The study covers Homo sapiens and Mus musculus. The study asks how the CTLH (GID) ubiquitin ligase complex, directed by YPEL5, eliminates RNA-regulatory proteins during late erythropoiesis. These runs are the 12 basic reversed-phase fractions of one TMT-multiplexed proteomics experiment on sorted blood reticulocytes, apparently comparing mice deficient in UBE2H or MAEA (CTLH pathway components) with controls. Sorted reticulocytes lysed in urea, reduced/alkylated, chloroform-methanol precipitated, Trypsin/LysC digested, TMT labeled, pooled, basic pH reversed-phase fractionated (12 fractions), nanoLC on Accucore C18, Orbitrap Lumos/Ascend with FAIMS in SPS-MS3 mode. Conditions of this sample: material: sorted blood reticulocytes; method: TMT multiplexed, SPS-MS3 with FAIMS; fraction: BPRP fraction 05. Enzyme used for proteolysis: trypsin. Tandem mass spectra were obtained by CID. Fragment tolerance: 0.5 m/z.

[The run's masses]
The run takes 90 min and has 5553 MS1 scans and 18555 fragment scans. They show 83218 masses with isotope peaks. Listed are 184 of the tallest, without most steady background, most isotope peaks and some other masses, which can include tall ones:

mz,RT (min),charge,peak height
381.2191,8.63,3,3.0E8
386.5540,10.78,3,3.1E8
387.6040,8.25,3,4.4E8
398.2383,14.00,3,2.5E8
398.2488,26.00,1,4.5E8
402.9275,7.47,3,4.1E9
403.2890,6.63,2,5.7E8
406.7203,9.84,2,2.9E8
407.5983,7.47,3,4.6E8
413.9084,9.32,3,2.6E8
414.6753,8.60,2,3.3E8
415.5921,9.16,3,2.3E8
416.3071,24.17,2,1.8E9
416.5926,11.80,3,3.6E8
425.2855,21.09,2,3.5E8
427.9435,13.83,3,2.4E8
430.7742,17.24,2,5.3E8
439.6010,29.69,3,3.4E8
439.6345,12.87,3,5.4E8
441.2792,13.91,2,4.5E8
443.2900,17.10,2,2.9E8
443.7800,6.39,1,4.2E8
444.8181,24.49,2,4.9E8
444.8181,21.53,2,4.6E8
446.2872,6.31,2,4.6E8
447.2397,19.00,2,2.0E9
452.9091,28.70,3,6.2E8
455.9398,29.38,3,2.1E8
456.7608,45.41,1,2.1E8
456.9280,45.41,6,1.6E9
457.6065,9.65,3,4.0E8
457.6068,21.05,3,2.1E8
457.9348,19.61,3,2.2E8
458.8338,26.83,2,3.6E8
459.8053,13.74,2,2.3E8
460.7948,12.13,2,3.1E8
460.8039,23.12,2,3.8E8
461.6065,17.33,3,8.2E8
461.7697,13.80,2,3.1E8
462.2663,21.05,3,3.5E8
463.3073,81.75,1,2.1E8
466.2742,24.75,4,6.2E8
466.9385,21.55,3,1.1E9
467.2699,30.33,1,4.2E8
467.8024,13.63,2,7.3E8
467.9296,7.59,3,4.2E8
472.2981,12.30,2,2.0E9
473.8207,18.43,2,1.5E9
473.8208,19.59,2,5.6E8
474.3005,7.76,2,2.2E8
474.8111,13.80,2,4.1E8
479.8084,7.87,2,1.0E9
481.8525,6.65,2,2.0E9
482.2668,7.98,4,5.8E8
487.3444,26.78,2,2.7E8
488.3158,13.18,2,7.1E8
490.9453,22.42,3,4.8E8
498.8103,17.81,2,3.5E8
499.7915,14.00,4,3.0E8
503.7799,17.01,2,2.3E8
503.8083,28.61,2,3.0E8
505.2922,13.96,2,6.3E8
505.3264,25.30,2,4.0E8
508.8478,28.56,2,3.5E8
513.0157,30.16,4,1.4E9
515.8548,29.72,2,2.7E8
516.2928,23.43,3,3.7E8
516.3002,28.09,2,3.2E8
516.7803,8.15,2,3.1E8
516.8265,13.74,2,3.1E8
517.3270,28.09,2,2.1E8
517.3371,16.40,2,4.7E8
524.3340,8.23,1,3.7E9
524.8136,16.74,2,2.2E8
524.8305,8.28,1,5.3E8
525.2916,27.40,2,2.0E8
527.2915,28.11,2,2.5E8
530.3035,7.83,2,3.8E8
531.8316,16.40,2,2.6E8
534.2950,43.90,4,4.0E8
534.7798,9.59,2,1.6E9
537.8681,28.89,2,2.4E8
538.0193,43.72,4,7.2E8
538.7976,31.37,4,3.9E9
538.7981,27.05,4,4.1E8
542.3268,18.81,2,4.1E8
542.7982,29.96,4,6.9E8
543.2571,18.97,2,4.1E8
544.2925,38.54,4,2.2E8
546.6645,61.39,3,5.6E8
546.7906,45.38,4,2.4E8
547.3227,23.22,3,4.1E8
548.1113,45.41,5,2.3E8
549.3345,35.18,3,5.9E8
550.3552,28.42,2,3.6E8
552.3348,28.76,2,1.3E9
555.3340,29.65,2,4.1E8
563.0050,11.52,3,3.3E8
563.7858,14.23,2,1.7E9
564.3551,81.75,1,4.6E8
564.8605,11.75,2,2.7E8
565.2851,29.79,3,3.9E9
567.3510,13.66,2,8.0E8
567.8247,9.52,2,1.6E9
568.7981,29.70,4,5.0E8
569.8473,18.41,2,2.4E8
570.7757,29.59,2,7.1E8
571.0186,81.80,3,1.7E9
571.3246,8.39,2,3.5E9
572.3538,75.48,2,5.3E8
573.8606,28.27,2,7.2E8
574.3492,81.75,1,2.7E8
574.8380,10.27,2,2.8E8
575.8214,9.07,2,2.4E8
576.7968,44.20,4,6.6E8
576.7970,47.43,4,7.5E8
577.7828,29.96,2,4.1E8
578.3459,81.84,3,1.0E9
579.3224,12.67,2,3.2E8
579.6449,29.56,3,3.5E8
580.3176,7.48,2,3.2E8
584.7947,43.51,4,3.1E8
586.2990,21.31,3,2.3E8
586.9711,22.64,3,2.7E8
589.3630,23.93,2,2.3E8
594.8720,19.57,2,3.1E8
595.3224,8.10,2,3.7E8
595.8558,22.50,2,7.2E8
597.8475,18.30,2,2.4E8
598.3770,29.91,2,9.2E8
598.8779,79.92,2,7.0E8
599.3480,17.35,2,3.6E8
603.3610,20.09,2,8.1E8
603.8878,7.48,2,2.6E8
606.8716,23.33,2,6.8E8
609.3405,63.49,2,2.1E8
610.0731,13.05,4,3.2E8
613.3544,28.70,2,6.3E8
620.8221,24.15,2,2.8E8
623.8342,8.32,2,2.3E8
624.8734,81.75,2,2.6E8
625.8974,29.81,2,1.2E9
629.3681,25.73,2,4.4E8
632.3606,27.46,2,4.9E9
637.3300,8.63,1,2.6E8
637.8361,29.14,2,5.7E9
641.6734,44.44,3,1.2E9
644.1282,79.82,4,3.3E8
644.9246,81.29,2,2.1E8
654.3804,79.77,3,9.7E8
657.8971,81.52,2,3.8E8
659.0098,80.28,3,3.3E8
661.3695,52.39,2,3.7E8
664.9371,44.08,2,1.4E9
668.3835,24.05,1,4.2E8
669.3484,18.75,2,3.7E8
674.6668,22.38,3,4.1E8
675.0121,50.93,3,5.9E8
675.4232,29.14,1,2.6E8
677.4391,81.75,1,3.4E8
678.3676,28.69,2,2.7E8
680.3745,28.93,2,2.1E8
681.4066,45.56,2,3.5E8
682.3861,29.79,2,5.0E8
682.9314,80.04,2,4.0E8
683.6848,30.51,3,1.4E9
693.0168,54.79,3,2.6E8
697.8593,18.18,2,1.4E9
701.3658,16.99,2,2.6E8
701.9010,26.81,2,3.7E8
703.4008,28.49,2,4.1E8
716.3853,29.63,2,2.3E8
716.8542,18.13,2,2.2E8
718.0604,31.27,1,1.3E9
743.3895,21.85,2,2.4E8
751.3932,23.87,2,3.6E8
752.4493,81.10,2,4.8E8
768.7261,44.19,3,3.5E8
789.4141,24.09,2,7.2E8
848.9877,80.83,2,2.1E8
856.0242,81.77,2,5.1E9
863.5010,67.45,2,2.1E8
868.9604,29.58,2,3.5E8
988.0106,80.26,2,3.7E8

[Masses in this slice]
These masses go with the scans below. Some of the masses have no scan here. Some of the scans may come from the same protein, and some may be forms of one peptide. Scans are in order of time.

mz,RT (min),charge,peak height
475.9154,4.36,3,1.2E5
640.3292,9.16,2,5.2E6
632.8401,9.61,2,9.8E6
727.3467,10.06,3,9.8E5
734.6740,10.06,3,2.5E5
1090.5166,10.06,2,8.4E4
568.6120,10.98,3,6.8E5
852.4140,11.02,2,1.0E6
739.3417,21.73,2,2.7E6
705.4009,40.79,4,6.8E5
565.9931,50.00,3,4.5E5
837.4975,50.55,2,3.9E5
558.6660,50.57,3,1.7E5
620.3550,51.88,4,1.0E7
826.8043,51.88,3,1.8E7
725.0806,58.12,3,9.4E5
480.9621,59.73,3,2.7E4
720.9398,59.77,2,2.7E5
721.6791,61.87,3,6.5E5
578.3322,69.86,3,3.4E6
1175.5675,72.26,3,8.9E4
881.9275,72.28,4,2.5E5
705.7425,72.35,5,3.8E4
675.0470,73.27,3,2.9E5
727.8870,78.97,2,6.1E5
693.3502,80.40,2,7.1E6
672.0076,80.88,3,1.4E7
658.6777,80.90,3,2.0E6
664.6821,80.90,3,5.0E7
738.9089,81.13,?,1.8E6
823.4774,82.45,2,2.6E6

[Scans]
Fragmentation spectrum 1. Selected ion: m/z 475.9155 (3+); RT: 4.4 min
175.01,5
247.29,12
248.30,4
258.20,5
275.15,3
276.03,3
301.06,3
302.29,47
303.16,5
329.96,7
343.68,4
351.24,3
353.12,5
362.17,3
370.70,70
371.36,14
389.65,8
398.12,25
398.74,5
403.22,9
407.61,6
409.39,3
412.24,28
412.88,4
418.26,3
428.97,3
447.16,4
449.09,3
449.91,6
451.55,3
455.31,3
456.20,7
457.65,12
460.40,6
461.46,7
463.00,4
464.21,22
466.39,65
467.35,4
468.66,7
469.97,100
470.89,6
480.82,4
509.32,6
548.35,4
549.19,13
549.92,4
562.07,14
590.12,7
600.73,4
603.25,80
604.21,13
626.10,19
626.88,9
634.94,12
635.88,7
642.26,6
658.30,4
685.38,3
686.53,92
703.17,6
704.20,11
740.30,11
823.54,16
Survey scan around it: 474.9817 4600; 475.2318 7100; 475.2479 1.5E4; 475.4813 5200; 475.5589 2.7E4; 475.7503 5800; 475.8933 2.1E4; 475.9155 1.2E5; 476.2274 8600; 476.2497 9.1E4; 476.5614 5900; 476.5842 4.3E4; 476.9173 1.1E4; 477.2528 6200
Peak assignments:
m/z 175.01: y1
m/z 302.29: y4²⁺
m/z 370.70: y5²⁺
m/z 403.22: b5-H2O²⁺
m/z 412.24: b5²⁺
m/z 464.21: a2
m/z 466.39: y3
m/z 467.35: y3 iso1
m/z 469.97: prec-H2O³⁺
m/z 480.82: b6²⁺
m/z 549.19: y8²⁺ or b3
m/z 562.07: b7²⁺
m/z 603.25: y4
m/z 604.21: y4 iso1
m/z 626.10: b8²⁺
m/z 686.53: b4
m/z 740.30: y5
m/z 823.54: b5
Leading candidate: [+229.1629]-VYGHHHYQR
Est. probability: 0.99
Protein: Ectopic P granules protein 5 homolog (Epg5, Q80TA9)

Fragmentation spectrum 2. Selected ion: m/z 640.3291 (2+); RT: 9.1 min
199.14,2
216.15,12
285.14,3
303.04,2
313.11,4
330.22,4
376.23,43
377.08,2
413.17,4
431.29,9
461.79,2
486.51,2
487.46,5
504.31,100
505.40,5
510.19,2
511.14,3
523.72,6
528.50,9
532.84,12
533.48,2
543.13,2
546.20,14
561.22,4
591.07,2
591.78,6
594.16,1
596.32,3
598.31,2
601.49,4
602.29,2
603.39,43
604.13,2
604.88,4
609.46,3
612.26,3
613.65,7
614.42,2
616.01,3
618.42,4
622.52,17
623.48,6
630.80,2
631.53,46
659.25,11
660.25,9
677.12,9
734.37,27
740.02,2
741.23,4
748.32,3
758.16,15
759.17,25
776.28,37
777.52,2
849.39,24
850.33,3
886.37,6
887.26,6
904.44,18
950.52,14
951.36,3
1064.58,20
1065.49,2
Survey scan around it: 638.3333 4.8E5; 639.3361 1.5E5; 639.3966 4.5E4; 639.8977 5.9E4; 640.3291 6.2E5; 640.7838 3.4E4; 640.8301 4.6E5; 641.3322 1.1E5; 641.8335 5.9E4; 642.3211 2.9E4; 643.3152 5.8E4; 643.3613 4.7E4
Peak assignments:
m/z 216.15: b2
m/z 313.11: b3-NH3
m/z 330.22: b3
m/z 376.23: y1
m/z 377.08: y1 iso1
m/z 413.17: b4-H2O
m/z 431.29: b4
m/z 504.31: y2
m/z 505.40: y2 iso1
m/z 532.84: y7²⁺
m/z 546.20: b5
m/z 603.39: y3
m/z 631.53: prec-H2O²⁺
m/z 659.25: b6-H2O
m/z 677.12: b6
m/z 734.37: y4
m/z 748.32: a7
m/z 776.28: b7
m/z 849.39: y5
m/z 850.33: y5 iso1
m/z 886.37: b8-H2O
m/z 887.26: b8-NH3
m/z 904.44: b8
m/z 950.52: y6
m/z 951.36: y6 iso1
m/z 1064.58: y7
m/z 1065.49: y7 iso1
Leading candidate: SQNTDMVQK[+229.1629]
Est. probability: 0.99
Protein: Clathrin interactor 1 (Clint1, Q99KN9)

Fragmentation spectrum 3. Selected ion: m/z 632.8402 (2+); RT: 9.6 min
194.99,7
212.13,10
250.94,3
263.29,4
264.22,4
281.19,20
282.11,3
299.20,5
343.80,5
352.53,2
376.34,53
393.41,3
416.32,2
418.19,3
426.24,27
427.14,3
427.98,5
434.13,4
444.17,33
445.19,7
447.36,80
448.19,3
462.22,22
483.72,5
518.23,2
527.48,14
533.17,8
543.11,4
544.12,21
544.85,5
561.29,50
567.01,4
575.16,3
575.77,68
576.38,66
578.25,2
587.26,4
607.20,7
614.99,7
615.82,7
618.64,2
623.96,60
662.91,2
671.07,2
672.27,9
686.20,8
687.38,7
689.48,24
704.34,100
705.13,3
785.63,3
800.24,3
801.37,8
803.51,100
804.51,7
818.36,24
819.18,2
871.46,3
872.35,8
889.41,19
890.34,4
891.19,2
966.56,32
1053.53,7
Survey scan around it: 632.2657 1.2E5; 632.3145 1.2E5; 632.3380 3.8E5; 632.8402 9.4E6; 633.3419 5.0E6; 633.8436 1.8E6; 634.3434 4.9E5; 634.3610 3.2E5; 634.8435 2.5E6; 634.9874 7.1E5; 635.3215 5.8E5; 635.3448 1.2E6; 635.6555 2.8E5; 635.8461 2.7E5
Peak assignments:
m/z 212.13: b2
m/z 281.19: b3-H2O
m/z 299.20: b3
m/z 376.34: y1
m/z 444.17: b4-H2O
m/z 447.36: y2
m/z 448.19: y2 iso1
m/z 462.22: b4
m/z 527.48: y7²⁺
m/z 544.12: b5-NH3
m/z 561.29: b5
m/z 575.77: y8²⁺
m/z 576.38: y3
m/z 623.96: prec-H2O²⁺
m/z 672.27: b6-NH3
m/z 689.48: b6
m/z 704.34: y4
m/z 801.37: b7-NH3
m/z 803.51: y5
m/z 804.51: y5 iso1
m/z 818.36: b7
m/z 819.18: b7 iso1
m/z 871.46: b8-H2O
m/z 872.35: b8-NH3
m/z 889.41: b8
m/z 890.34: b8 iso1
m/z 966.56: y6
m/z 1053.53: y7
Leading candidate: NPSYVQEAK[+229.1629]
Est. probability: 0.99
Protein: Glycerophosphocholine phosphodiesterase GPCPD1 (Gpcpd1, Q8C0L9)

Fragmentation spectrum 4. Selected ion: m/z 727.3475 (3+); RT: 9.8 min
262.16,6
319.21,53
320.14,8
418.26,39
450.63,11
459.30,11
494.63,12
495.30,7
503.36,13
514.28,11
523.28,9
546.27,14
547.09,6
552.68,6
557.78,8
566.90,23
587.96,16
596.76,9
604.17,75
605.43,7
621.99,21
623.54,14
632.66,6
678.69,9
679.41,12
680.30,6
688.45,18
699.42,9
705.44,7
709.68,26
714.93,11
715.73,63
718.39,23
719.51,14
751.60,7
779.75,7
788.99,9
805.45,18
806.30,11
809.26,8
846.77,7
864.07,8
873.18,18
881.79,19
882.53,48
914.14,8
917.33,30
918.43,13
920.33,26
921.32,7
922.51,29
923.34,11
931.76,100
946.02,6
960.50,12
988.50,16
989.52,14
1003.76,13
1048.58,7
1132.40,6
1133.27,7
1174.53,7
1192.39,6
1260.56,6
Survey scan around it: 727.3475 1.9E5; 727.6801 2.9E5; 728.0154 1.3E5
Peak assignments:
m/z 262.16: y2
m/z 319.21: y3
m/z 418.26: y4
m/z 503.36: b3
m/z 523.28: b9²⁺
m/z 546.27: y6
m/z 547.09: y6 iso1
m/z 557.78: b10-H2O²⁺
m/z 566.90: b10²⁺
m/z 587.96: y13-H2O²⁺
m/z 596.76: y13²⁺
m/z 604.17: b4
m/z 621.99: b11-H2O²⁺
m/z 679.41: b12-H2O²⁺
m/z 718.39: y8
m/z 751.60: b14-H2O²⁺
m/z 788.99: y17²⁺
m/z 805.45: y9
m/z 806.30: y9 iso1
m/z 881.79: b17²⁺
m/z 917.33: b7
m/z 918.43: b7 iso1
m/z 920.33: y10
m/z 921.32: y10 iso1
m/z 922.51: b18-H2O²⁺
m/z 931.76: b18²⁺
m/z 988.50: b8
m/z 1003.76: b20²⁺
m/z 1048.58: y11
m/z 1174.53: y13-H2O
m/z 1192.39: y13
m/z 1260.56: b11
Leading candidate: [+229.1629]-SVSTPSEAGSQDSGDGAVGSR
Est. probability: 0.99
Protein: Cytoplasmic dynein 1 intermediate chain 2 (Dync1i2, O88487)

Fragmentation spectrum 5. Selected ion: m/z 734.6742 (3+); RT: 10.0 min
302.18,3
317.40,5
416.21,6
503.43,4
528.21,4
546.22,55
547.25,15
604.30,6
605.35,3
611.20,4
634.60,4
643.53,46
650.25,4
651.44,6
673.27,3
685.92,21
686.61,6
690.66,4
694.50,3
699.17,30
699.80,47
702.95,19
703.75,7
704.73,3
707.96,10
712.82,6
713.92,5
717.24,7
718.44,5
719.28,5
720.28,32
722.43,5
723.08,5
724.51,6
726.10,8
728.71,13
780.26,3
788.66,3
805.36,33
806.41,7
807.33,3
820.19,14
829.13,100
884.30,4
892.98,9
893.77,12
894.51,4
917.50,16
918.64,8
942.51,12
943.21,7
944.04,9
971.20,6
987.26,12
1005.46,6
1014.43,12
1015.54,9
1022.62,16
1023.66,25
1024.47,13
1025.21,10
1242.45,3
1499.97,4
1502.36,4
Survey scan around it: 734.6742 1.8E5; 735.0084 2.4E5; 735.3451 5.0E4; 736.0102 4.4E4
Compared with scan 4, this peptide measures about 21.98 Da heavier. Shared peaks include that scan's b3, b4, b7, y6 and y9. Moved by the same mass, divided by the ion's charge: scan 4's b17²⁺ to 892.98, b20²⁺ to 1014.43.
Peak assignments:
m/z 302.18: y3-NH3
m/z 317.40: b1
m/z 416.21: b2
m/z 503.43: b3
m/z 528.21: y6-H2O
m/z 546.22: y6
m/z 547.25: y6 iso1
m/z 604.30: b4
m/z 605.35: b4 iso1
m/z 643.53: y14²⁺
m/z 699.80: b12²⁺
m/z 707.96: y15²⁺
m/z 728.71: prec-H2O³⁺
m/z 805.36: y9
m/z 806.41: y9 iso1
m/z 820.19: b15-H2O²⁺
m/z 829.13: b15²⁺
m/z 892.98: b17²⁺
m/z 893.77: y19²⁺
m/z 917.50: b7
m/z 918.64: b7 iso1
m/z 942.51: y10 or b18²⁺
m/z 971.20: b19²⁺
m/z 1005.46: b20-H2O²⁺
m/z 1014.43: b20²⁺
Leading candidate: [+229.1629]-SVSTPSEAGSQDSGDGAVGSR + a sodium ion in place of a proton (+21.982 Da) (site open)
Est. probability: 0.90
Protein: Cytoplasmic dynein 1 intermediate chain 2 (Dync1i2, O88487)

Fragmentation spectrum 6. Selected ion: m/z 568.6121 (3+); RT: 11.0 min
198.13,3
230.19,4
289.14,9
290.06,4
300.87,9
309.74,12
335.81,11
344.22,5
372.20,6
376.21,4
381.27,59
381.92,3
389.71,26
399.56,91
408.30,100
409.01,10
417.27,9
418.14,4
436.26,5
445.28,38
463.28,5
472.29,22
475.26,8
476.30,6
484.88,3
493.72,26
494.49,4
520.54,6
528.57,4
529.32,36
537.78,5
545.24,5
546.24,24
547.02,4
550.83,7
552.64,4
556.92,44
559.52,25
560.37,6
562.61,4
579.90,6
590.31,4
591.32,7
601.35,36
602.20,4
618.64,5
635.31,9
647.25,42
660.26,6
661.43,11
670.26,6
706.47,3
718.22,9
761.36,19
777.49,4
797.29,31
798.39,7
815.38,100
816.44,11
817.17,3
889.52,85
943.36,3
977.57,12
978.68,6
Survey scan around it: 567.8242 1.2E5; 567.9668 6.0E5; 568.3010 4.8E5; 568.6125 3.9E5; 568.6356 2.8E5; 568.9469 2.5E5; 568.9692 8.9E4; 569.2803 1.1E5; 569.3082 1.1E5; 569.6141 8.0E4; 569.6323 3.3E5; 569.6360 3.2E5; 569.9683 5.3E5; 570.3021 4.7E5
Peak assignments:
m/z 381.27: b4²⁺
m/z 408.30: y7²⁺
m/z 417.27: y3
m/z 445.28: b5²⁺
m/z 472.29: b2
m/z 493.72: b6²⁺
m/z 529.32: b7²⁺
m/z 546.24: y4
m/z 579.90: b8²⁺
m/z 601.35: b3
m/z 602.20: b3 iso1
m/z 635.31: b9-H2O²⁺
m/z 647.25: y5
m/z 718.22: y6
m/z 761.36: b4
m/z 815.38: y7
m/z 816.44: y7 iso1
m/z 889.52: b5
m/z 943.36: y8
Leading candidate: [+229.1629]-LEEC[+57.0215]QPATENQR
Est. probability: 0.99
Protein: Rho GTPase-activating protein 23 (Arhgap23, Q69ZH9)

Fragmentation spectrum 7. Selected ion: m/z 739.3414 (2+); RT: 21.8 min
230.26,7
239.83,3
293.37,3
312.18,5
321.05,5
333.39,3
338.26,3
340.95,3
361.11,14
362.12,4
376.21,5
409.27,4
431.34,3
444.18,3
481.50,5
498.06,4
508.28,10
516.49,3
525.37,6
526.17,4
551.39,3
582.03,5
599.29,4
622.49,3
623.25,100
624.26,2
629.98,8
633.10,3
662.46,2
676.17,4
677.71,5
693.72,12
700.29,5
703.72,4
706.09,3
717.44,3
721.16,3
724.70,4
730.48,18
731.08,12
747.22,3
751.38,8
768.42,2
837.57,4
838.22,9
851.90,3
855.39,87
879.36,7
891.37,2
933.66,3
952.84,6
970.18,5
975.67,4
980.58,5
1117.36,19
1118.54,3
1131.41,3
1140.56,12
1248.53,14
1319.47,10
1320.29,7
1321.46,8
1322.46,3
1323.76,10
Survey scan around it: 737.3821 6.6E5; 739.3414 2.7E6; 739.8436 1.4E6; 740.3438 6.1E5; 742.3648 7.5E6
Peak assignments:
m/z 338.26: y2
m/z 361.11: b1
m/z 362.12: b1 iso1
m/z 498.06: y3
m/z 508.28: b2
m/z 599.29: y4
m/z 623.25: b3
m/z 624.26: b3 iso1
m/z 730.48: prec-H2O²⁺
m/z 751.38: b4
m/z 838.22: y6-NH3
m/z 855.39: y6
m/z 879.36: b5
m/z 980.58: b6
m/z 1117.36: y8
m/z 1118.54: y8 iso1
m/z 1140.56: b7
Leading candidate: [+229.1629]-MFDQQTC[+57.0215]YR
Est. probability: 0.99
Protein: A-kinase anchor protein 13 (Akap13, E9Q394)

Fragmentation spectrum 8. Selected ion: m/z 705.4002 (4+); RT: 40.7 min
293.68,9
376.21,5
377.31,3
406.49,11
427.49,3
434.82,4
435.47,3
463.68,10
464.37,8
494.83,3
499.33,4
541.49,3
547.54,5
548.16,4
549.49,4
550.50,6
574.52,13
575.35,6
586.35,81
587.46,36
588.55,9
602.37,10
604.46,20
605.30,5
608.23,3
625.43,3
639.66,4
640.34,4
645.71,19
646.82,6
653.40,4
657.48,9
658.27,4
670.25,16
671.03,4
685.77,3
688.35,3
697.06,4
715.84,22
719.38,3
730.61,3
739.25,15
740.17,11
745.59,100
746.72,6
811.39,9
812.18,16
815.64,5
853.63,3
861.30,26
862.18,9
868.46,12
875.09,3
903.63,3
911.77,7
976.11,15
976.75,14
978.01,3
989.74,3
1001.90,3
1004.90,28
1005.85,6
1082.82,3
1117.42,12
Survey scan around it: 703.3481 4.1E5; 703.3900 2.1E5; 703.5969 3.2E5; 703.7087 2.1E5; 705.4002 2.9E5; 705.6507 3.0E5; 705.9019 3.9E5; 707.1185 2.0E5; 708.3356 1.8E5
Peak assignments:
m/z 293.68: y3²⁺
m/z 376.21: y1
m/z 406.49: y6²⁺
m/z 463.68: b7²⁺
m/z 586.35: y3
m/z 587.46: y3 iso1
m/z 604.46: b10²⁺
m/z 657.48: y4
m/z 811.39: y6 or b14²⁺
m/z 861.30: b15²⁺
m/z 868.46: y7
m/z 976.11: b17²⁺
m/z 1004.90: b18²⁺
m/z 1117.42: b21²⁺
Leading candidate: [+229.1629]-SPRPTSAPAIAQSQVTEGPGAPIK[+229.1629]
Est. probability: 0.90
Protein: Protein 4.1 (Epb41, P48193)

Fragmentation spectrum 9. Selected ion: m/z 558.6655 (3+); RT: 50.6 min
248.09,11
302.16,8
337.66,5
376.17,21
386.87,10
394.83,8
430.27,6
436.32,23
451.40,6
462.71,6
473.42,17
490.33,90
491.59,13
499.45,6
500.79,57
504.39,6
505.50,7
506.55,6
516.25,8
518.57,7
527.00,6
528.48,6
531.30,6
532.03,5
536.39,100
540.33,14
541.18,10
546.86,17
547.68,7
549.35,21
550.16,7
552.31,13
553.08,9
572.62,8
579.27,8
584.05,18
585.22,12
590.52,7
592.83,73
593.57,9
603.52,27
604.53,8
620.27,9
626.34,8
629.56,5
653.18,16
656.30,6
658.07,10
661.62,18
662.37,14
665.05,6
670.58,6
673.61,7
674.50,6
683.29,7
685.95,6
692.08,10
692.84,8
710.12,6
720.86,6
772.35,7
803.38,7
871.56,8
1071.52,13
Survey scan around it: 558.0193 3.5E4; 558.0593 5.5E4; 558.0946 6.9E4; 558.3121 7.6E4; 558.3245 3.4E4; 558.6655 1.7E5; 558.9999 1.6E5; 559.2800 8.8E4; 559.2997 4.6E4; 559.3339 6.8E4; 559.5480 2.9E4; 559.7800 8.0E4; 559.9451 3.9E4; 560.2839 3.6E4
Peak assignments:
m/z 302.16: y3²⁺
m/z 337.66: y4²⁺
m/z 376.17: y1
m/z 386.87: b5²⁺
m/z 436.32: b6²⁺
m/z 490.33: y2
m/z 500.79: b7²⁺
m/z 536.39: b8²⁺
m/z 584.05: b9-H2O²⁺
m/z 592.83: b9²⁺
m/z 603.52: y3
m/z 604.53: y3 iso1
m/z 683.29: b4-H2O
m/z 772.35: b5
m/z 803.38: y5
m/z 871.56: b6
m/z 1071.52: b8
Leading candidate: [+229.1629]-LTEQAVEAINK[+229.1629]
Est. probability: 0.99
Protein: Serine/threonine-protein phosphatase CPPED1 (Cpped1, Q8BFS6)

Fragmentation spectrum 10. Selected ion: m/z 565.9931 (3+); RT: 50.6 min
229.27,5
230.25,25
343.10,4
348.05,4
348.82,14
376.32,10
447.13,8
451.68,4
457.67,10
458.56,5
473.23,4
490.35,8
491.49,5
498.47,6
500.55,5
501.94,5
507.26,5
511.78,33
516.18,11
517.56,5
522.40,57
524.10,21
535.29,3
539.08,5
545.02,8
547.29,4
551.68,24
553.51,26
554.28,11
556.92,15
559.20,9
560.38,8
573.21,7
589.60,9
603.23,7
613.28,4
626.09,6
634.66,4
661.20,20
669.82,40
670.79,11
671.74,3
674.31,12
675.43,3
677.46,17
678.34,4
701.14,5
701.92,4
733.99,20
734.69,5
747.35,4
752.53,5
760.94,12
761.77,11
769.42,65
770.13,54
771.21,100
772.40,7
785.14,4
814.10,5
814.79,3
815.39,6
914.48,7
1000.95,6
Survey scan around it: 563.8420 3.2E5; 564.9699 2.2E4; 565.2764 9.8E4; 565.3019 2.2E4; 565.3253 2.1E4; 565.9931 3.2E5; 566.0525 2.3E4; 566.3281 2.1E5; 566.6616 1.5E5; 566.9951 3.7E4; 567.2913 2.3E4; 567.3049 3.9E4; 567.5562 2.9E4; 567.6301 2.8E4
Peak assignments:
m/z 376.32: y1
m/z 490.35: y2
m/z 498.47: y7²⁺
m/z 511.78: b7²⁺
m/z 547.29: b8²⁺
m/z 553.51: y8-H2O²⁺
m/z 573.21: b3
m/z 661.20: b10²⁺
m/z 674.31: y4
m/z 675.43: y4 iso1
m/z 677.46: y10²⁺
Leading candidate: [+229.1629]-LTEQAVEAINK[+229.1629] with a sodium ion in place of a proton (+21.982 Da) (unlocalised)
Est. probability: 0.40
Close rivals: something else 0.60
Protein: Serine/threonine-protein phosphatase CPPED1 (Cpped1, Q8BFS6), if the peptide is right

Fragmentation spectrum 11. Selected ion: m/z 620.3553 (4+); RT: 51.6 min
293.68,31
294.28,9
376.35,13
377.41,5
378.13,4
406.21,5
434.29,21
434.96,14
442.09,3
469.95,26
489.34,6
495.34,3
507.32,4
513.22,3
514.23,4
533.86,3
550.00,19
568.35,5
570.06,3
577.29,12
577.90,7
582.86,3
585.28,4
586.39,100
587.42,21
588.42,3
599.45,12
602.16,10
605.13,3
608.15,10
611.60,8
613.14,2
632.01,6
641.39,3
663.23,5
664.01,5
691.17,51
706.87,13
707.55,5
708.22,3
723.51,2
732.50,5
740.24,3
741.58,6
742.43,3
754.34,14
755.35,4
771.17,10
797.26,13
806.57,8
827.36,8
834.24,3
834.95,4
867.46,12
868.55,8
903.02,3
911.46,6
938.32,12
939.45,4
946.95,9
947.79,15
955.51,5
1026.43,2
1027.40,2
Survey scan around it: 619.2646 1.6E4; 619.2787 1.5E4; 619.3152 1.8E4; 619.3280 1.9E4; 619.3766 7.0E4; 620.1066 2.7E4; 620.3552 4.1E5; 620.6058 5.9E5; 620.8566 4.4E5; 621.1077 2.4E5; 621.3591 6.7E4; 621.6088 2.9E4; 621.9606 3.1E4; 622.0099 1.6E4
Peak assignments:
m/z 293.68: y3²⁺ or b4²⁺
m/z 376.35: y1
m/z 377.41: y1 iso1
m/z 434.96: y7²⁺
m/z 469.95: b8²⁺
m/z 489.34: y2
m/z 550.00: y9²⁺
m/z 577.29: b10²⁺
m/z 586.39: y3 or b4
m/z 599.45: y10²⁺
m/z 691.17: b12²⁺
m/z 706.87: y12²⁺
m/z 754.34: b6
m/z 755.35: b6 iso1
m/z 771.17: y13²⁺
m/z 806.57: y14²⁺
m/z 867.46: b7
m/z 946.95: b18²⁺ or y17²⁺
Leading candidate: [+229.1629]-PTSAPAIAQSQVTEGPGAPIK[+229.1629]
Est. probability: 0.99
Protein: Protein 4.1 (Epb41, P48193)

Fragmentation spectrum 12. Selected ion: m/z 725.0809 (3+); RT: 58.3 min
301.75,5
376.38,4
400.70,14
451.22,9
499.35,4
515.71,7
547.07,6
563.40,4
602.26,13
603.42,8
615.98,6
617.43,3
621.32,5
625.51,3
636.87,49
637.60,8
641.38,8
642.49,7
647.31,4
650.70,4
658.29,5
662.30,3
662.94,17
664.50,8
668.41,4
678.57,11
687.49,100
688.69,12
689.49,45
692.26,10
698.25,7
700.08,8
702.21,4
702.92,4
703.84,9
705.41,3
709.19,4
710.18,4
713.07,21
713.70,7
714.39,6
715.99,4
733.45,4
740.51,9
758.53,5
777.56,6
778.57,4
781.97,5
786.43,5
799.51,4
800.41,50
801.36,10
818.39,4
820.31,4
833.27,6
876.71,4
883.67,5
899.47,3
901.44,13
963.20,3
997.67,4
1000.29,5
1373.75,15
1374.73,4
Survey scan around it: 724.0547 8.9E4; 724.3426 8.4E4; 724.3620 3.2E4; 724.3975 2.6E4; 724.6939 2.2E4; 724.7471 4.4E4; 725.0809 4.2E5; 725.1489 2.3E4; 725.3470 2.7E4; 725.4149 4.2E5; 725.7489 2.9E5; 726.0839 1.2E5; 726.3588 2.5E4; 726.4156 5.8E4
Peak assignments:
m/z 301.75: y3²⁺
m/z 376.38: y1
m/z 400.70: y5²⁺
m/z 451.22: y6²⁺
m/z 499.35: b7²⁺
m/z 563.40: b8²⁺
m/z 602.26: y3
m/z 636.87: b9²⁺
m/z 641.38: b4
m/z 678.57: b10-H2O²⁺
m/z 687.49: b10²⁺
m/z 740.51: b5
m/z 786.43: b12²⁺
m/z 800.41: y5
m/z 801.36: y5 iso1
m/z 901.44: y6
m/z 997.67: b7
m/z 1373.75: b10
m/z 1374.73: b10 iso1
Leading candidate: [+229.1629]-QIAVVQEQFTPTPEK[+229.1629]
Est. probability: 0.99
Protein: Citramalyl-CoA lyase, mitochondrial (Clybl, Q8R4N0)

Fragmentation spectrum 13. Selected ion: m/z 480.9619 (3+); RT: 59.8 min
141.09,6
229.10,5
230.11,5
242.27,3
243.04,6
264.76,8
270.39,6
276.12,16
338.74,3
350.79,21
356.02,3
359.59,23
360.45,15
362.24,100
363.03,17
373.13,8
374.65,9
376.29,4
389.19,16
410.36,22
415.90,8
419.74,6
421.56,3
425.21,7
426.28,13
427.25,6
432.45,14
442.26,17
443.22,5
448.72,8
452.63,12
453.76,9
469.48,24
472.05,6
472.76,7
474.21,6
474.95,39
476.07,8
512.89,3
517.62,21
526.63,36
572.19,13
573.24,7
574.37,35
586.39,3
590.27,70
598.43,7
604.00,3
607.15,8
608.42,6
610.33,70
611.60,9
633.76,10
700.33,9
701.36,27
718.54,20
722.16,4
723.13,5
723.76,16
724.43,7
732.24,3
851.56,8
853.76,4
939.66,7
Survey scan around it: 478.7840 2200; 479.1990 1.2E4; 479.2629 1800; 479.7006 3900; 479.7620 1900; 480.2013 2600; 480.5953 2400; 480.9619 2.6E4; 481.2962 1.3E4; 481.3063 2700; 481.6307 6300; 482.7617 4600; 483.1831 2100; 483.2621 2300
Peak assignments:
m/z 276.12: y2
m/z 350.79: y6-H2O²⁺
m/z 359.59: y6²⁺
m/z 362.24: b5²⁺
m/z 389.19: y3
m/z 426.28: b6²⁺
m/z 442.26: b2
m/z 443.22: b2 iso1
m/z 474.95: prec-H2O³⁺
m/z 526.63: b8²⁺
m/z 574.37: b9-H2O²⁺
m/z 590.27: y5
m/z 610.33: b4
m/z 633.76: b10²⁺
m/z 700.33: y6-H2O
m/z 851.56: b6
Leading candidate: [+229.1629]-LVPALQNSITR
Est. probability: 0.99
Protein: Aldehyde dehydrogenase family 3 member B2 (Aldh3b2, E9Q3E1)

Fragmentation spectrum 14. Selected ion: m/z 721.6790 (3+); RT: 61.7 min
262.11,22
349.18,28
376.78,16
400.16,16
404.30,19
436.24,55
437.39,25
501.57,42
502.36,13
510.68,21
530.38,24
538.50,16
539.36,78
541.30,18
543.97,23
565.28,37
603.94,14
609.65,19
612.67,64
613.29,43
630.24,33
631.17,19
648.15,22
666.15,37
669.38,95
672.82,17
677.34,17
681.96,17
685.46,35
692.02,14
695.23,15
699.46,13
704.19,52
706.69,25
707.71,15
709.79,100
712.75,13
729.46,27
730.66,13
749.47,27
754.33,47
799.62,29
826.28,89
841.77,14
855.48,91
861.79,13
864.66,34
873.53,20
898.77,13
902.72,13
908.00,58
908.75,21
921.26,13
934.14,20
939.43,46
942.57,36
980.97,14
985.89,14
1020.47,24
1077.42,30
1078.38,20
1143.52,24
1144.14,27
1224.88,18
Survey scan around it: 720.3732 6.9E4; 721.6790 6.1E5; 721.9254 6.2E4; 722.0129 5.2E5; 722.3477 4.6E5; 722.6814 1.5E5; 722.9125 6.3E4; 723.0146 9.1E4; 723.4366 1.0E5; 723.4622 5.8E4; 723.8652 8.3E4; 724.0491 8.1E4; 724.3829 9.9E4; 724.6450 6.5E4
Peak assignments:
m/z 262.11: y2
m/z 349.18: y3
m/z 404.30: b2
m/z 436.24: y4
m/z 530.38: b9-H2O²⁺
m/z 539.36: b9²⁺
m/z 543.97: y9²⁺
m/z 565.28: y5
m/z 603.94: b10-H2O²⁺
m/z 612.67: b10²⁺
m/z 630.24: b4
m/z 666.15: y6
m/z 669.38: b11²⁺
m/z 729.46: b5
m/z 749.47: b12²⁺
m/z 826.28: y7
m/z 855.48: b14-H2O²⁺ or b7-H2O
m/z 864.66: b14²⁺
m/z 873.53: b7
m/z 908.00: b15²⁺
m/z 939.43: y8
m/z 942.57: b16-H2O²⁺
m/z 1020.47: b8
m/z 1077.42: b9
m/z 1078.38: b9 iso1
m/z 1143.52: y10
Leading candidate: [+229.1629]-SSPEVGSFGFLC[+57.0215]TESSSR
Est. probability: 0.99
Protein: Kinesin-like protein KIF15 (Kif15, Q6P9L6)

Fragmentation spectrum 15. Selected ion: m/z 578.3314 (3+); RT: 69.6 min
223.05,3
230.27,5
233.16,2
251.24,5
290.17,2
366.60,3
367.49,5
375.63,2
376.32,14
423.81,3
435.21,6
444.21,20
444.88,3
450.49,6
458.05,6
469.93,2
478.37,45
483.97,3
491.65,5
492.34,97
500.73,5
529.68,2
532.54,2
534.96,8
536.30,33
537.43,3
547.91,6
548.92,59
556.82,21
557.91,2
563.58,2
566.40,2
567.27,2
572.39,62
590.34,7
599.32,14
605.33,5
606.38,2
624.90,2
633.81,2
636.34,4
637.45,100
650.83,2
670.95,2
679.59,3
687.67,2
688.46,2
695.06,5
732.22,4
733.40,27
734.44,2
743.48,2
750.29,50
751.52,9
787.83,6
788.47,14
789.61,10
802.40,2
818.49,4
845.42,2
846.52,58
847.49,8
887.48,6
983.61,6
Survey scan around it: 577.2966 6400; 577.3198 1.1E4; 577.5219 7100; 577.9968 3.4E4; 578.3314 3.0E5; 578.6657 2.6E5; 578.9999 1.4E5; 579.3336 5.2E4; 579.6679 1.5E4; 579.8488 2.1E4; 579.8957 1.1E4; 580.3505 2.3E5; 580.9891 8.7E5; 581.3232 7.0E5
Peak assignments:
m/z 376.32: y1
m/z 423.81: b5²⁺
m/z 444.21: y5²⁺
m/z 492.34: b6²⁺
m/z 500.73: y6²⁺
m/z 536.30: y2
m/z 537.43: y2 iso1
m/z 548.92: b7²⁺
m/z 572.39: prec-H2O³⁺
m/z 599.32: b8²⁺
m/z 605.33: b3
m/z 606.38: b3 iso1
m/z 637.45: y3
m/z 695.06: y9²⁺
m/z 733.40: b4
m/z 734.44: b4 iso1
m/z 750.29: y4
m/z 846.52: b5
m/z 847.49: b5 iso1
m/z 887.48: y5
m/z 983.61: b6
Leading candidate: [+229.1629]-DIFQLHLTC[+57.0215]K[+229.1629]
Est. probability: 0.99
Protein: Phosphatidylinositol-3,5-bisphosphate 3-phosphatase MTMR3 (Mtmr3, Q8K296)

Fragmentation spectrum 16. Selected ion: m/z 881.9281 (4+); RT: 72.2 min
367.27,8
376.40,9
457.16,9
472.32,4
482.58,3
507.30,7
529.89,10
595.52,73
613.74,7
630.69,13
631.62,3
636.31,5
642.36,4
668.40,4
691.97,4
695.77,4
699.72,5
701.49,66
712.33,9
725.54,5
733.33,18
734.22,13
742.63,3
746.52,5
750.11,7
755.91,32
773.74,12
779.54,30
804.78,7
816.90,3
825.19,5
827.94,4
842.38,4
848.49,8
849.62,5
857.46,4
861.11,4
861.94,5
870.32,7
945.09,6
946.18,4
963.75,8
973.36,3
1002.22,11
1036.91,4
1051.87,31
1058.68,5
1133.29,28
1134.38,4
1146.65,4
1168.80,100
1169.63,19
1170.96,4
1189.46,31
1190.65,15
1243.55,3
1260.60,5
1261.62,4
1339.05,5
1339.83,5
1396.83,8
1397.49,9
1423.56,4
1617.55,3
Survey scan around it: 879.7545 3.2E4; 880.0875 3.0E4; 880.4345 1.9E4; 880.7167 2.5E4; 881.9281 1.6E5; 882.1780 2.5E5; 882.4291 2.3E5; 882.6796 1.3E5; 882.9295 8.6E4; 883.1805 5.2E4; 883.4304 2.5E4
Peak assignments:
m/z 367.27: y4²⁺
m/z 376.40: y1
m/z 472.32: b6²⁺
m/z 507.30: y2
m/z 529.89: b7²⁺
m/z 595.52: y8²⁺
m/z 630.69: y9²⁺
m/z 636.31: y3
m/z 642.36: b10²⁺
m/z 712.33: y10²⁺
m/z 733.33: y4
m/z 848.49: y5
m/z 945.09: b15²⁺
m/z 963.75: y6
m/z 1002.22: b16²⁺
m/z 1051.87: b17²⁺
m/z 1058.68: b7
m/z 1133.29: b18²⁺
m/z 1168.80: b19²⁺
m/z 1189.46: y8
m/z 1190.65: y8 iso1
m/z 1243.55: y9-NH3
m/z 1260.60: y9
m/z 1261.62: y9 iso1
m/z 1339.05: b22²⁺
m/z 1396.83: b23²⁺
m/z 1397.49: b11
m/z 1423.56: y10
Leading candidate: [+229.1629]-AHFIMNDPAGNSYLQNVYAPEDDPEMK[+229.1629]
Est. probability: 0.99
Protein: Zinc finger protein ZPR1 (Zpr1, Q62384)

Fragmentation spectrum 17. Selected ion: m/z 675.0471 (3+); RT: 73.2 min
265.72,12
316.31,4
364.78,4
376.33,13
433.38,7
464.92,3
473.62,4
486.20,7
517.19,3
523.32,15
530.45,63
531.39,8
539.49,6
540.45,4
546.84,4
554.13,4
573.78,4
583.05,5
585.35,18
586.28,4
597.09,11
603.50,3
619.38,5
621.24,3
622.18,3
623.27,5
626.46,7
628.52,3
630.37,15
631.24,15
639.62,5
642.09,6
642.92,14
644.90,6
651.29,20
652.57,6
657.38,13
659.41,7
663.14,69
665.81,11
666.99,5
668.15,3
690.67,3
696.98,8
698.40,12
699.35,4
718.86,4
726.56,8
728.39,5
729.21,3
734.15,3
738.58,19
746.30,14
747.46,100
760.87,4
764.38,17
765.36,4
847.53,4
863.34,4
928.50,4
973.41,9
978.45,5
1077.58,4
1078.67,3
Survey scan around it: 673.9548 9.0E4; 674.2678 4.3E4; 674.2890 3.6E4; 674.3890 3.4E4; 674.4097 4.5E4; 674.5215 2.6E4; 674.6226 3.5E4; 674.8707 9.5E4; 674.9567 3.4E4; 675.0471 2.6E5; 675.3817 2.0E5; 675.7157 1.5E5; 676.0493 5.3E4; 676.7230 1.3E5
Peak assignments:
m/z 265.72: y3²⁺
m/z 376.33: y1
m/z 523.32: y8²⁺
m/z 530.45: y3
m/z 531.39: y3 iso1
m/z 539.49: b10²⁺
m/z 583.05: b11²⁺
m/z 628.52: y10²⁺
m/z 630.37: b12-H2O²⁺
m/z 696.98: b13²⁺
m/z 726.56: y12-H2O²⁺
m/z 738.58: b14-H2O²⁺
m/z 746.30: y5
m/z 747.46: b14²⁺
m/z 978.45: b9
m/z 1077.58: b10
m/z 1078.67: b10 iso1
Leading candidate: ESHSILTPLVSLDTPGK[+229.1629]
Est. probability: 0.99
Protein: Glyoxalase domain-containing protein 4 (Glod4, Q9CPV4)

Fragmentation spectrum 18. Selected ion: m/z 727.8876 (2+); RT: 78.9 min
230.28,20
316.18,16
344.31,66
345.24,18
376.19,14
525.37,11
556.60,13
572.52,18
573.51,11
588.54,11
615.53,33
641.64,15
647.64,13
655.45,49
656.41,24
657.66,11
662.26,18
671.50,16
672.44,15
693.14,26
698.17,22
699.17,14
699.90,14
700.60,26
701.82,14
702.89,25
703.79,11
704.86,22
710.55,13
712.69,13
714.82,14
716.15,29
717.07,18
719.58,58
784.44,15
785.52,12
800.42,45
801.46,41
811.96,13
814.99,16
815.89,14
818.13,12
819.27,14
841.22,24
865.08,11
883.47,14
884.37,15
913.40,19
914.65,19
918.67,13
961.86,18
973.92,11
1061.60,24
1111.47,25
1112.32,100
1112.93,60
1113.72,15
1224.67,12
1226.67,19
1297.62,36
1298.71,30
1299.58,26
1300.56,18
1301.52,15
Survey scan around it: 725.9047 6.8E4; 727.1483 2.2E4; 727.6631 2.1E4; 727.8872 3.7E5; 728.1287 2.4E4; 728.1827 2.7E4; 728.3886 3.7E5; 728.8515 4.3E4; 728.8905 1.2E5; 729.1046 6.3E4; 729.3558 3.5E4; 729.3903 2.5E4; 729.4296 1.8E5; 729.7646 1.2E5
Peak assignments:
m/z 316.18: a1
m/z 344.31: b1
m/z 572.52: b3
m/z 655.45: y5
m/z 656.41: y5 iso1
m/z 671.50: b4
m/z 784.44: y6
m/z 800.42: b5
m/z 883.47: y7
m/z 913.40: b6
m/z 1111.47: y9
Leading candidate: [+229.1629]-NPMVELFYGR
Est. probability: 0.95
Protein: Ubiquitin carboxyl-terminal hydrolase 25 (Usp25, P57080)

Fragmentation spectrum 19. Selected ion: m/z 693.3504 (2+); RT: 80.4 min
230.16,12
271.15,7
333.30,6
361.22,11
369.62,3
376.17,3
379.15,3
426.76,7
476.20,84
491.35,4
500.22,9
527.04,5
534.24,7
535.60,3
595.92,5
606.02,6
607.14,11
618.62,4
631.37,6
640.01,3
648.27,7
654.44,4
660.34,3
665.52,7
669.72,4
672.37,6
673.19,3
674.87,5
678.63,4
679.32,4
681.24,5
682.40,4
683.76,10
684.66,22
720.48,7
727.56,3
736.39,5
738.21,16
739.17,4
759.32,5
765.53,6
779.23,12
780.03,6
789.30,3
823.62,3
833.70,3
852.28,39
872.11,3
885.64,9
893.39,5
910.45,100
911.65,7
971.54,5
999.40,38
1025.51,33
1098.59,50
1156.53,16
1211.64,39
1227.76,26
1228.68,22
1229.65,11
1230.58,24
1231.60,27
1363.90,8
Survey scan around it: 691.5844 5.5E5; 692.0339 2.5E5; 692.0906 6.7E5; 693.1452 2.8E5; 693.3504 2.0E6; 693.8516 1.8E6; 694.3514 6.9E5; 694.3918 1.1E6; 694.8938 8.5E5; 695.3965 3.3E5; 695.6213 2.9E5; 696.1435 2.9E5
Peak assignments:
m/z 271.15: y2-NH3
m/z 333.30: a1
m/z 361.22: b1
m/z 476.20: b2
m/z 534.24: y4
m/z 607.14: b3
m/z 631.37: y5-NH3
m/z 648.27: y5
m/z 684.66: prec-H2O²⁺
m/z 738.21: b4
m/z 739.17: b4 iso1
m/z 779.23: y6
m/z 780.03: y6 iso1
m/z 852.28: b5
m/z 893.39: y7-NH3
m/z 910.45: y7
m/z 911.65: y7 iso1
m/z 999.40: b6
m/z 1025.51: y8
m/z 1098.59: b7
m/z 1211.64: b8
Leading candidate: [+229.1629]-MDMMNFVIR
Est. probability: 0.99
Protein: T-complex protein 11-like protein 2 (Tcp11l2, Q8K1H7)

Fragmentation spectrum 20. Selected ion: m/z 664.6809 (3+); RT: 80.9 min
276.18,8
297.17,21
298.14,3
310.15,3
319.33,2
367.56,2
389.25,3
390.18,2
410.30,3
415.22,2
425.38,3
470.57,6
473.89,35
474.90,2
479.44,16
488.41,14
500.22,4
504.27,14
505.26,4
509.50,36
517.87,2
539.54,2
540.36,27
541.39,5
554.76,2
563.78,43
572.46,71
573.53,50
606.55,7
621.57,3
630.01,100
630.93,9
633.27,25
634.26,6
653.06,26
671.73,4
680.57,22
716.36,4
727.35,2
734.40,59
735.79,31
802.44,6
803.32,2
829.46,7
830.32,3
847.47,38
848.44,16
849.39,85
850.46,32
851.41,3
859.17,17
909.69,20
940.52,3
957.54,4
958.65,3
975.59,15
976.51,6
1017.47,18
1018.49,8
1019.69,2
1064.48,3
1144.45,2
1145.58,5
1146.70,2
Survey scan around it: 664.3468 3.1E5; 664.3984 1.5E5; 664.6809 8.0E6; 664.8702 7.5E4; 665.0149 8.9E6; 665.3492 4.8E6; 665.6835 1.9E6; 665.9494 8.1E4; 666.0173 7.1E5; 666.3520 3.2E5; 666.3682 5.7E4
Peak assignments:
m/z 276.18: y2
m/z 389.25: y3
m/z 415.22: y7-H2O²⁺
m/z 473.89: b6²⁺
m/z 479.44: y8-H2O²⁺
m/z 488.41: y8²⁺
m/z 500.22: b7-H2O²⁺
m/z 504.27: y4
m/z 505.26: y4 iso1
m/z 509.50: b7²⁺
m/z 540.36: b2
m/z 541.39: b2 iso1
m/z 572.46: y10²⁺
m/z 630.01: b9²⁺ or y11²⁺
m/z 633.27: y5
m/z 634.26: y5 iso1
m/z 680.57: b10²⁺
m/z 734.40: y6 or b4
m/z 735.79: b11-H2O²⁺
m/z 802.44: b12²⁺
m/z 829.46: y7-H2O
m/z 830.32: y7-H2O iso1
m/z 847.47: y7
m/z 848.44: y7 iso1
m/z 849.39: b5
m/z 850.46: b5 iso1
m/z 859.17: b13²⁺
m/z 909.69: b14²⁺
m/z 975.59: y8
m/z 976.51: y8 iso1
m/z 1017.47: b7
m/z 1018.49: b7 iso1
m/z 1145.58: b8
m/z 1146.70: b8 iso1
Leading candidate: [+229.1629]-FYPPDPAQLTEDITR
Est. probability: 0.99
Protein: Protein 4.1 (Epb41, P48193) (or a close relative)

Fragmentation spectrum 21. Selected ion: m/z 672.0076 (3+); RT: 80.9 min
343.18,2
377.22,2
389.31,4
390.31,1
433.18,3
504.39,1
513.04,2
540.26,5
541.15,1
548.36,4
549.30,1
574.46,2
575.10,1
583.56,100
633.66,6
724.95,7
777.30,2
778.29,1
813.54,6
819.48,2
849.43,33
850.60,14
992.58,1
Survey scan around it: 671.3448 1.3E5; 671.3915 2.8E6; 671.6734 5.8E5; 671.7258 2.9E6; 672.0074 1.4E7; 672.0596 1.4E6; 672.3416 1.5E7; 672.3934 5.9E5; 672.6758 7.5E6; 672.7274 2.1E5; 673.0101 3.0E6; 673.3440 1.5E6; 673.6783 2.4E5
Peak assignments:
m/z 377.22: b1
m/z 389.31: y3
m/z 390.31: y3 iso1
m/z 540.26: b2
m/z 541.15: b2 iso1
m/z 583.56: y10²⁺
m/z 813.54: b12²⁺
m/z 849.43: b5
m/z 850.60: b5 iso1
Leading candidate: [+229.1629]-FYPPDPAQLTEDITR with a sodium ion in place of a proton (+21.982 Da); the site is not settled
Est. probability: 0.40
Close rivals: something else 0.60
Protein: Protein 4.1 (Epb41, P48193) (or a close relative), if the peptide is right

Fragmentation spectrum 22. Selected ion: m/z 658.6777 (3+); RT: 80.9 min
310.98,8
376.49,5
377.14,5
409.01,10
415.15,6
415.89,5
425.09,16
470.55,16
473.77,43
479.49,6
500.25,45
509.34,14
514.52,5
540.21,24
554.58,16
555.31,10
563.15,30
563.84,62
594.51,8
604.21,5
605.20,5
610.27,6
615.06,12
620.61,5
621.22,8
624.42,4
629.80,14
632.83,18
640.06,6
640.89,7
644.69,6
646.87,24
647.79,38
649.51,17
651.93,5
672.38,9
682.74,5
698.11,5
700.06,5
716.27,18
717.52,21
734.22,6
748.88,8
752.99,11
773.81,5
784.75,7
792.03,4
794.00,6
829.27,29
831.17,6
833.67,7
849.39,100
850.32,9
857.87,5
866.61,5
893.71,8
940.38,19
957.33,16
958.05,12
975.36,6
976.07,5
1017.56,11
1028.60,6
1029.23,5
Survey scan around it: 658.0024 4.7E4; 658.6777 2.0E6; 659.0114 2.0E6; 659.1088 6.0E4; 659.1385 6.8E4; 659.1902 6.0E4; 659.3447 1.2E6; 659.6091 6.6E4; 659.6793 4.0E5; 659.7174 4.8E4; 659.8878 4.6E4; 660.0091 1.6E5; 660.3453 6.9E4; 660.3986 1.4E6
Peak assignments:
m/z 377.14: b1
m/z 415.15: y7²⁺
m/z 473.77: b6²⁺
m/z 500.25: b7-H2O²⁺
m/z 509.34: b7²⁺
m/z 540.21: b2
m/z 563.15: y10²⁺
m/z 629.80: b9²⁺
m/z 716.27: y6
m/z 734.22: b4
m/z 829.27: y7
m/z 849.39: b5
m/z 850.32: b5 iso1
m/z 940.38: y8-NH3
m/z 957.33: y8
m/z 1017.56: b7
m/z 1028.60: y9
Leading candidate: [+229.1629]-FYPPDPAQLT[-18.0106]EDITR
Est. probability: 0.40
Close rivals: [+229.1629]-FYPPDPAQLTEDIT[-18.0106]R 0.20; [+229.1629]-FYPPDPAQLTED[-18.0106]ITR 0.20; [+229.1629]-FYPPDPAQLTE[-18.0106]DITR 0.10
The doubt is over which residue is modified.
Protein: Protein 4.1 (Epb41, P48193) (or a close relative)

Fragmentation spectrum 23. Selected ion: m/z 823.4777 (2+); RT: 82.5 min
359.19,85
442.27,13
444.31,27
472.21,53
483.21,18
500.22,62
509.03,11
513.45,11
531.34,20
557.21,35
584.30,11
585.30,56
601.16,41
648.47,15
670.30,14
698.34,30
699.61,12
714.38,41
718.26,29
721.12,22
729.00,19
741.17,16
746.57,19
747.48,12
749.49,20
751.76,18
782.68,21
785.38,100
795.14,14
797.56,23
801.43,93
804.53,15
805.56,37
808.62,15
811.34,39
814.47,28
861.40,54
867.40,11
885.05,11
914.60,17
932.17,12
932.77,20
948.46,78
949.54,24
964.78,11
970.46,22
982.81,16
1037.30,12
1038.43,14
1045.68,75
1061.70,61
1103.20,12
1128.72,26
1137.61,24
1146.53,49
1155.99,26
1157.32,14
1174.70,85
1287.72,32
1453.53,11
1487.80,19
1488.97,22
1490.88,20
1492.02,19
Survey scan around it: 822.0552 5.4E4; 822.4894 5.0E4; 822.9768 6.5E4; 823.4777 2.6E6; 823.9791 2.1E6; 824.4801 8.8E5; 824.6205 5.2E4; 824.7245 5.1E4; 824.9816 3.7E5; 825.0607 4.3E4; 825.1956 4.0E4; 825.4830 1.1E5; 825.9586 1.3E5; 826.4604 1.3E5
Peak assignments:
m/z 359.19: b1
m/z 444.31: a2
m/z 472.21: b2
m/z 483.21: y5-NH3
m/z 500.22: y5
m/z 531.34: y10²⁺
m/z 557.21: a3
m/z 584.30: y6-NH3
m/z 585.30: b3
m/z 601.16: y6
m/z 670.30: a4
m/z 698.34: b4
m/z 714.38: y7
m/z 785.38: b5
m/z 814.47: prec-H2O²⁺
m/z 861.40: y8
m/z 914.60: b6-H2O
m/z 948.46: y9
m/z 949.54: y9 iso1
m/z 1045.68: b7
m/z 1061.70: y10
m/z 1128.72: b8-H2O
m/z 1146.53: b8
m/z 1174.70: y11
m/z 1287.72: y12
Leading candidate: [+229.1629]-EILLSFLTPGGNR
Est. probability: 0.99
Protein: T-complex protein 11-like protein 2 (Tcp11l2, Q8K1H7)

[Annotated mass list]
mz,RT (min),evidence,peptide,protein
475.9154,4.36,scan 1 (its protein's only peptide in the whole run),[+229.1629]-VYGHHHYQR,Epg5 (rests on one peptide)
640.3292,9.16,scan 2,SQNTDMVQK[+229.1629],Clint1
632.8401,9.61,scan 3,NPSYVQEAK[+229.1629],Gpcpd1
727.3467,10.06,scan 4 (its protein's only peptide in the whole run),[+229.1629]-SVSTPSEAGSQDSGDGAVGSR,Dync1i2 (rests on one peptide)
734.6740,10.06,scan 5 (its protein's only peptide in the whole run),[+229.1629]-SVSTPSEAGSQDSGDGAVGSR with a sodium ion in place of a proton (+21.982 Da); the site is not settled,Dync1i2 (rests on one peptide)
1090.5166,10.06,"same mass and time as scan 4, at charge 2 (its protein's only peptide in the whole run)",[+229.1629]-SVSTPSEAGSQDSGDGAVGSR,Dync1i2 (rests on one peptide)
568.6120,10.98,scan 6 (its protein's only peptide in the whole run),[+229.1629]-LEEC[+57.0215]QPATENQR,Arhgap23 (rests on one peptide)
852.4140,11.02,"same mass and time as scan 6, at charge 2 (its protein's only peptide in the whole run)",[+229.1629]-LEEC[+57.0215]QPATENQR,Arhgap23 (rests on one peptide)
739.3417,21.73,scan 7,[+229.1629]-MFDQQTC[+57.0215]YR,Akap13
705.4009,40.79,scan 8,[+229.1629]-SPRPTSAPAIAQSQVTEGPGAPIK[+229.1629],Epb41
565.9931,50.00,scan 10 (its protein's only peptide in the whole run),"[+229.1629]-LTEQAVEAINK[+229.1629], carrying a sodium ion in place of a proton (+21.982 Da) at an undetermined site (only a guess)","Cpped1, if the peptide is right (rests on one peptide)"
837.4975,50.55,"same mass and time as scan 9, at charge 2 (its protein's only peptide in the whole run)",[+229.1629]-LTEQAVEAINK[+229.1629],Cpped1 (rests on one peptide)
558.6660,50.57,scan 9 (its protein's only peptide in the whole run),[+229.1629]-LTEQAVEAINK[+229.1629],Cpped1 (rests on one peptide)
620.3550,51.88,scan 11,[+229.1629]-PTSAPAIAQSQVTEGPGAPIK[+229.1629],Epb41
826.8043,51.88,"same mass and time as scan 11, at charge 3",[+229.1629]-PTSAPAIAQSQVTEGPGAPIK[+229.1629],Epb41
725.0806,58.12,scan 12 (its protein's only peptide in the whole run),[+229.1629]-QIAVVQEQFTPTPEK[+229.1629],Clybl (rests on one peptide)
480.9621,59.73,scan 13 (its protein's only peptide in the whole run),[+229.1629]-LVPALQNSITR,Aldh3b2 (rests on one peptide)
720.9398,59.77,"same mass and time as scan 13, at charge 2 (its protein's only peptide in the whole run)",[+229.1629]-LVPALQNSITR,Aldh3b2 (rests on one peptide)
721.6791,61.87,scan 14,[+229.1629]-SSPEVGSFGFLC[+57.0215]TESSSR,Kif15
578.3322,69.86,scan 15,[+229.1629]-DIFQLHLTC[+57.0215]K[+229.1629],Mtmr3
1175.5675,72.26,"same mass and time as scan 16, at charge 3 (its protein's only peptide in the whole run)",[+229.1629]-AHFIMNDPAGNSYLQNVYAPEDDPEMK[+229.1629],Zpr1 (rests on one peptide)
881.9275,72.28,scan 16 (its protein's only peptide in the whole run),[+229.1629]-AHFIMNDPAGNSYLQNVYAPEDDPEMK[+229.1629],Zpr1 (rests on one peptide)
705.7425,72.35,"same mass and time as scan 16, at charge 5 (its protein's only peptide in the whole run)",[+229.1629]-AHFIMNDPAGNSYLQNVYAPEDDPEMK[+229.1629],Zpr1 (rests on one peptide)
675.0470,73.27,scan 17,ESHSILTPLVSLDTPGK[+229.1629],Glod4
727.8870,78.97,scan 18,[+229.1629]-NPMVELFYGR,Usp25
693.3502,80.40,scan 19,[+229.1629]-MDMMNFVIR,Tcp11l2
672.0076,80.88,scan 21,"[+229.1629]-FYPPDPAQLTEDITR and a sodium ion in place of a proton (+21.982 Da), position not fixed by the fragments (only a guess)","Epb41 (or a close relative), if the peptide is right"
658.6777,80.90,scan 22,[+229.1629]-FYPPDPAQLT[-18.0106]EDITR (site uncertain),Epb41 (or a close relative)
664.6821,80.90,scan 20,[+229.1629]-FYPPDPAQLTEDITR,Epb41 (or a close relative)
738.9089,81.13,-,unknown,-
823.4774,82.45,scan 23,[+229.1629]-EILLSFLTPGGNR,Tcp11l2

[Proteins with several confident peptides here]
- Scans 8, 11, 20 and 22: 3 peptides of Protein 4.1 (Epb41, P48193). These scans cover residues 289-303 and 556-579 of its 858 residues. 1 of the peptides could also come from a close relative. Scan 21 may belong here too.
- Scans 19 and 23: 2 peptides of T-complex protein 11-like protein 2 (Tcp11l2, Q8K1H7). These scans cover residues 138-150 and 223-231 of its 517 residues.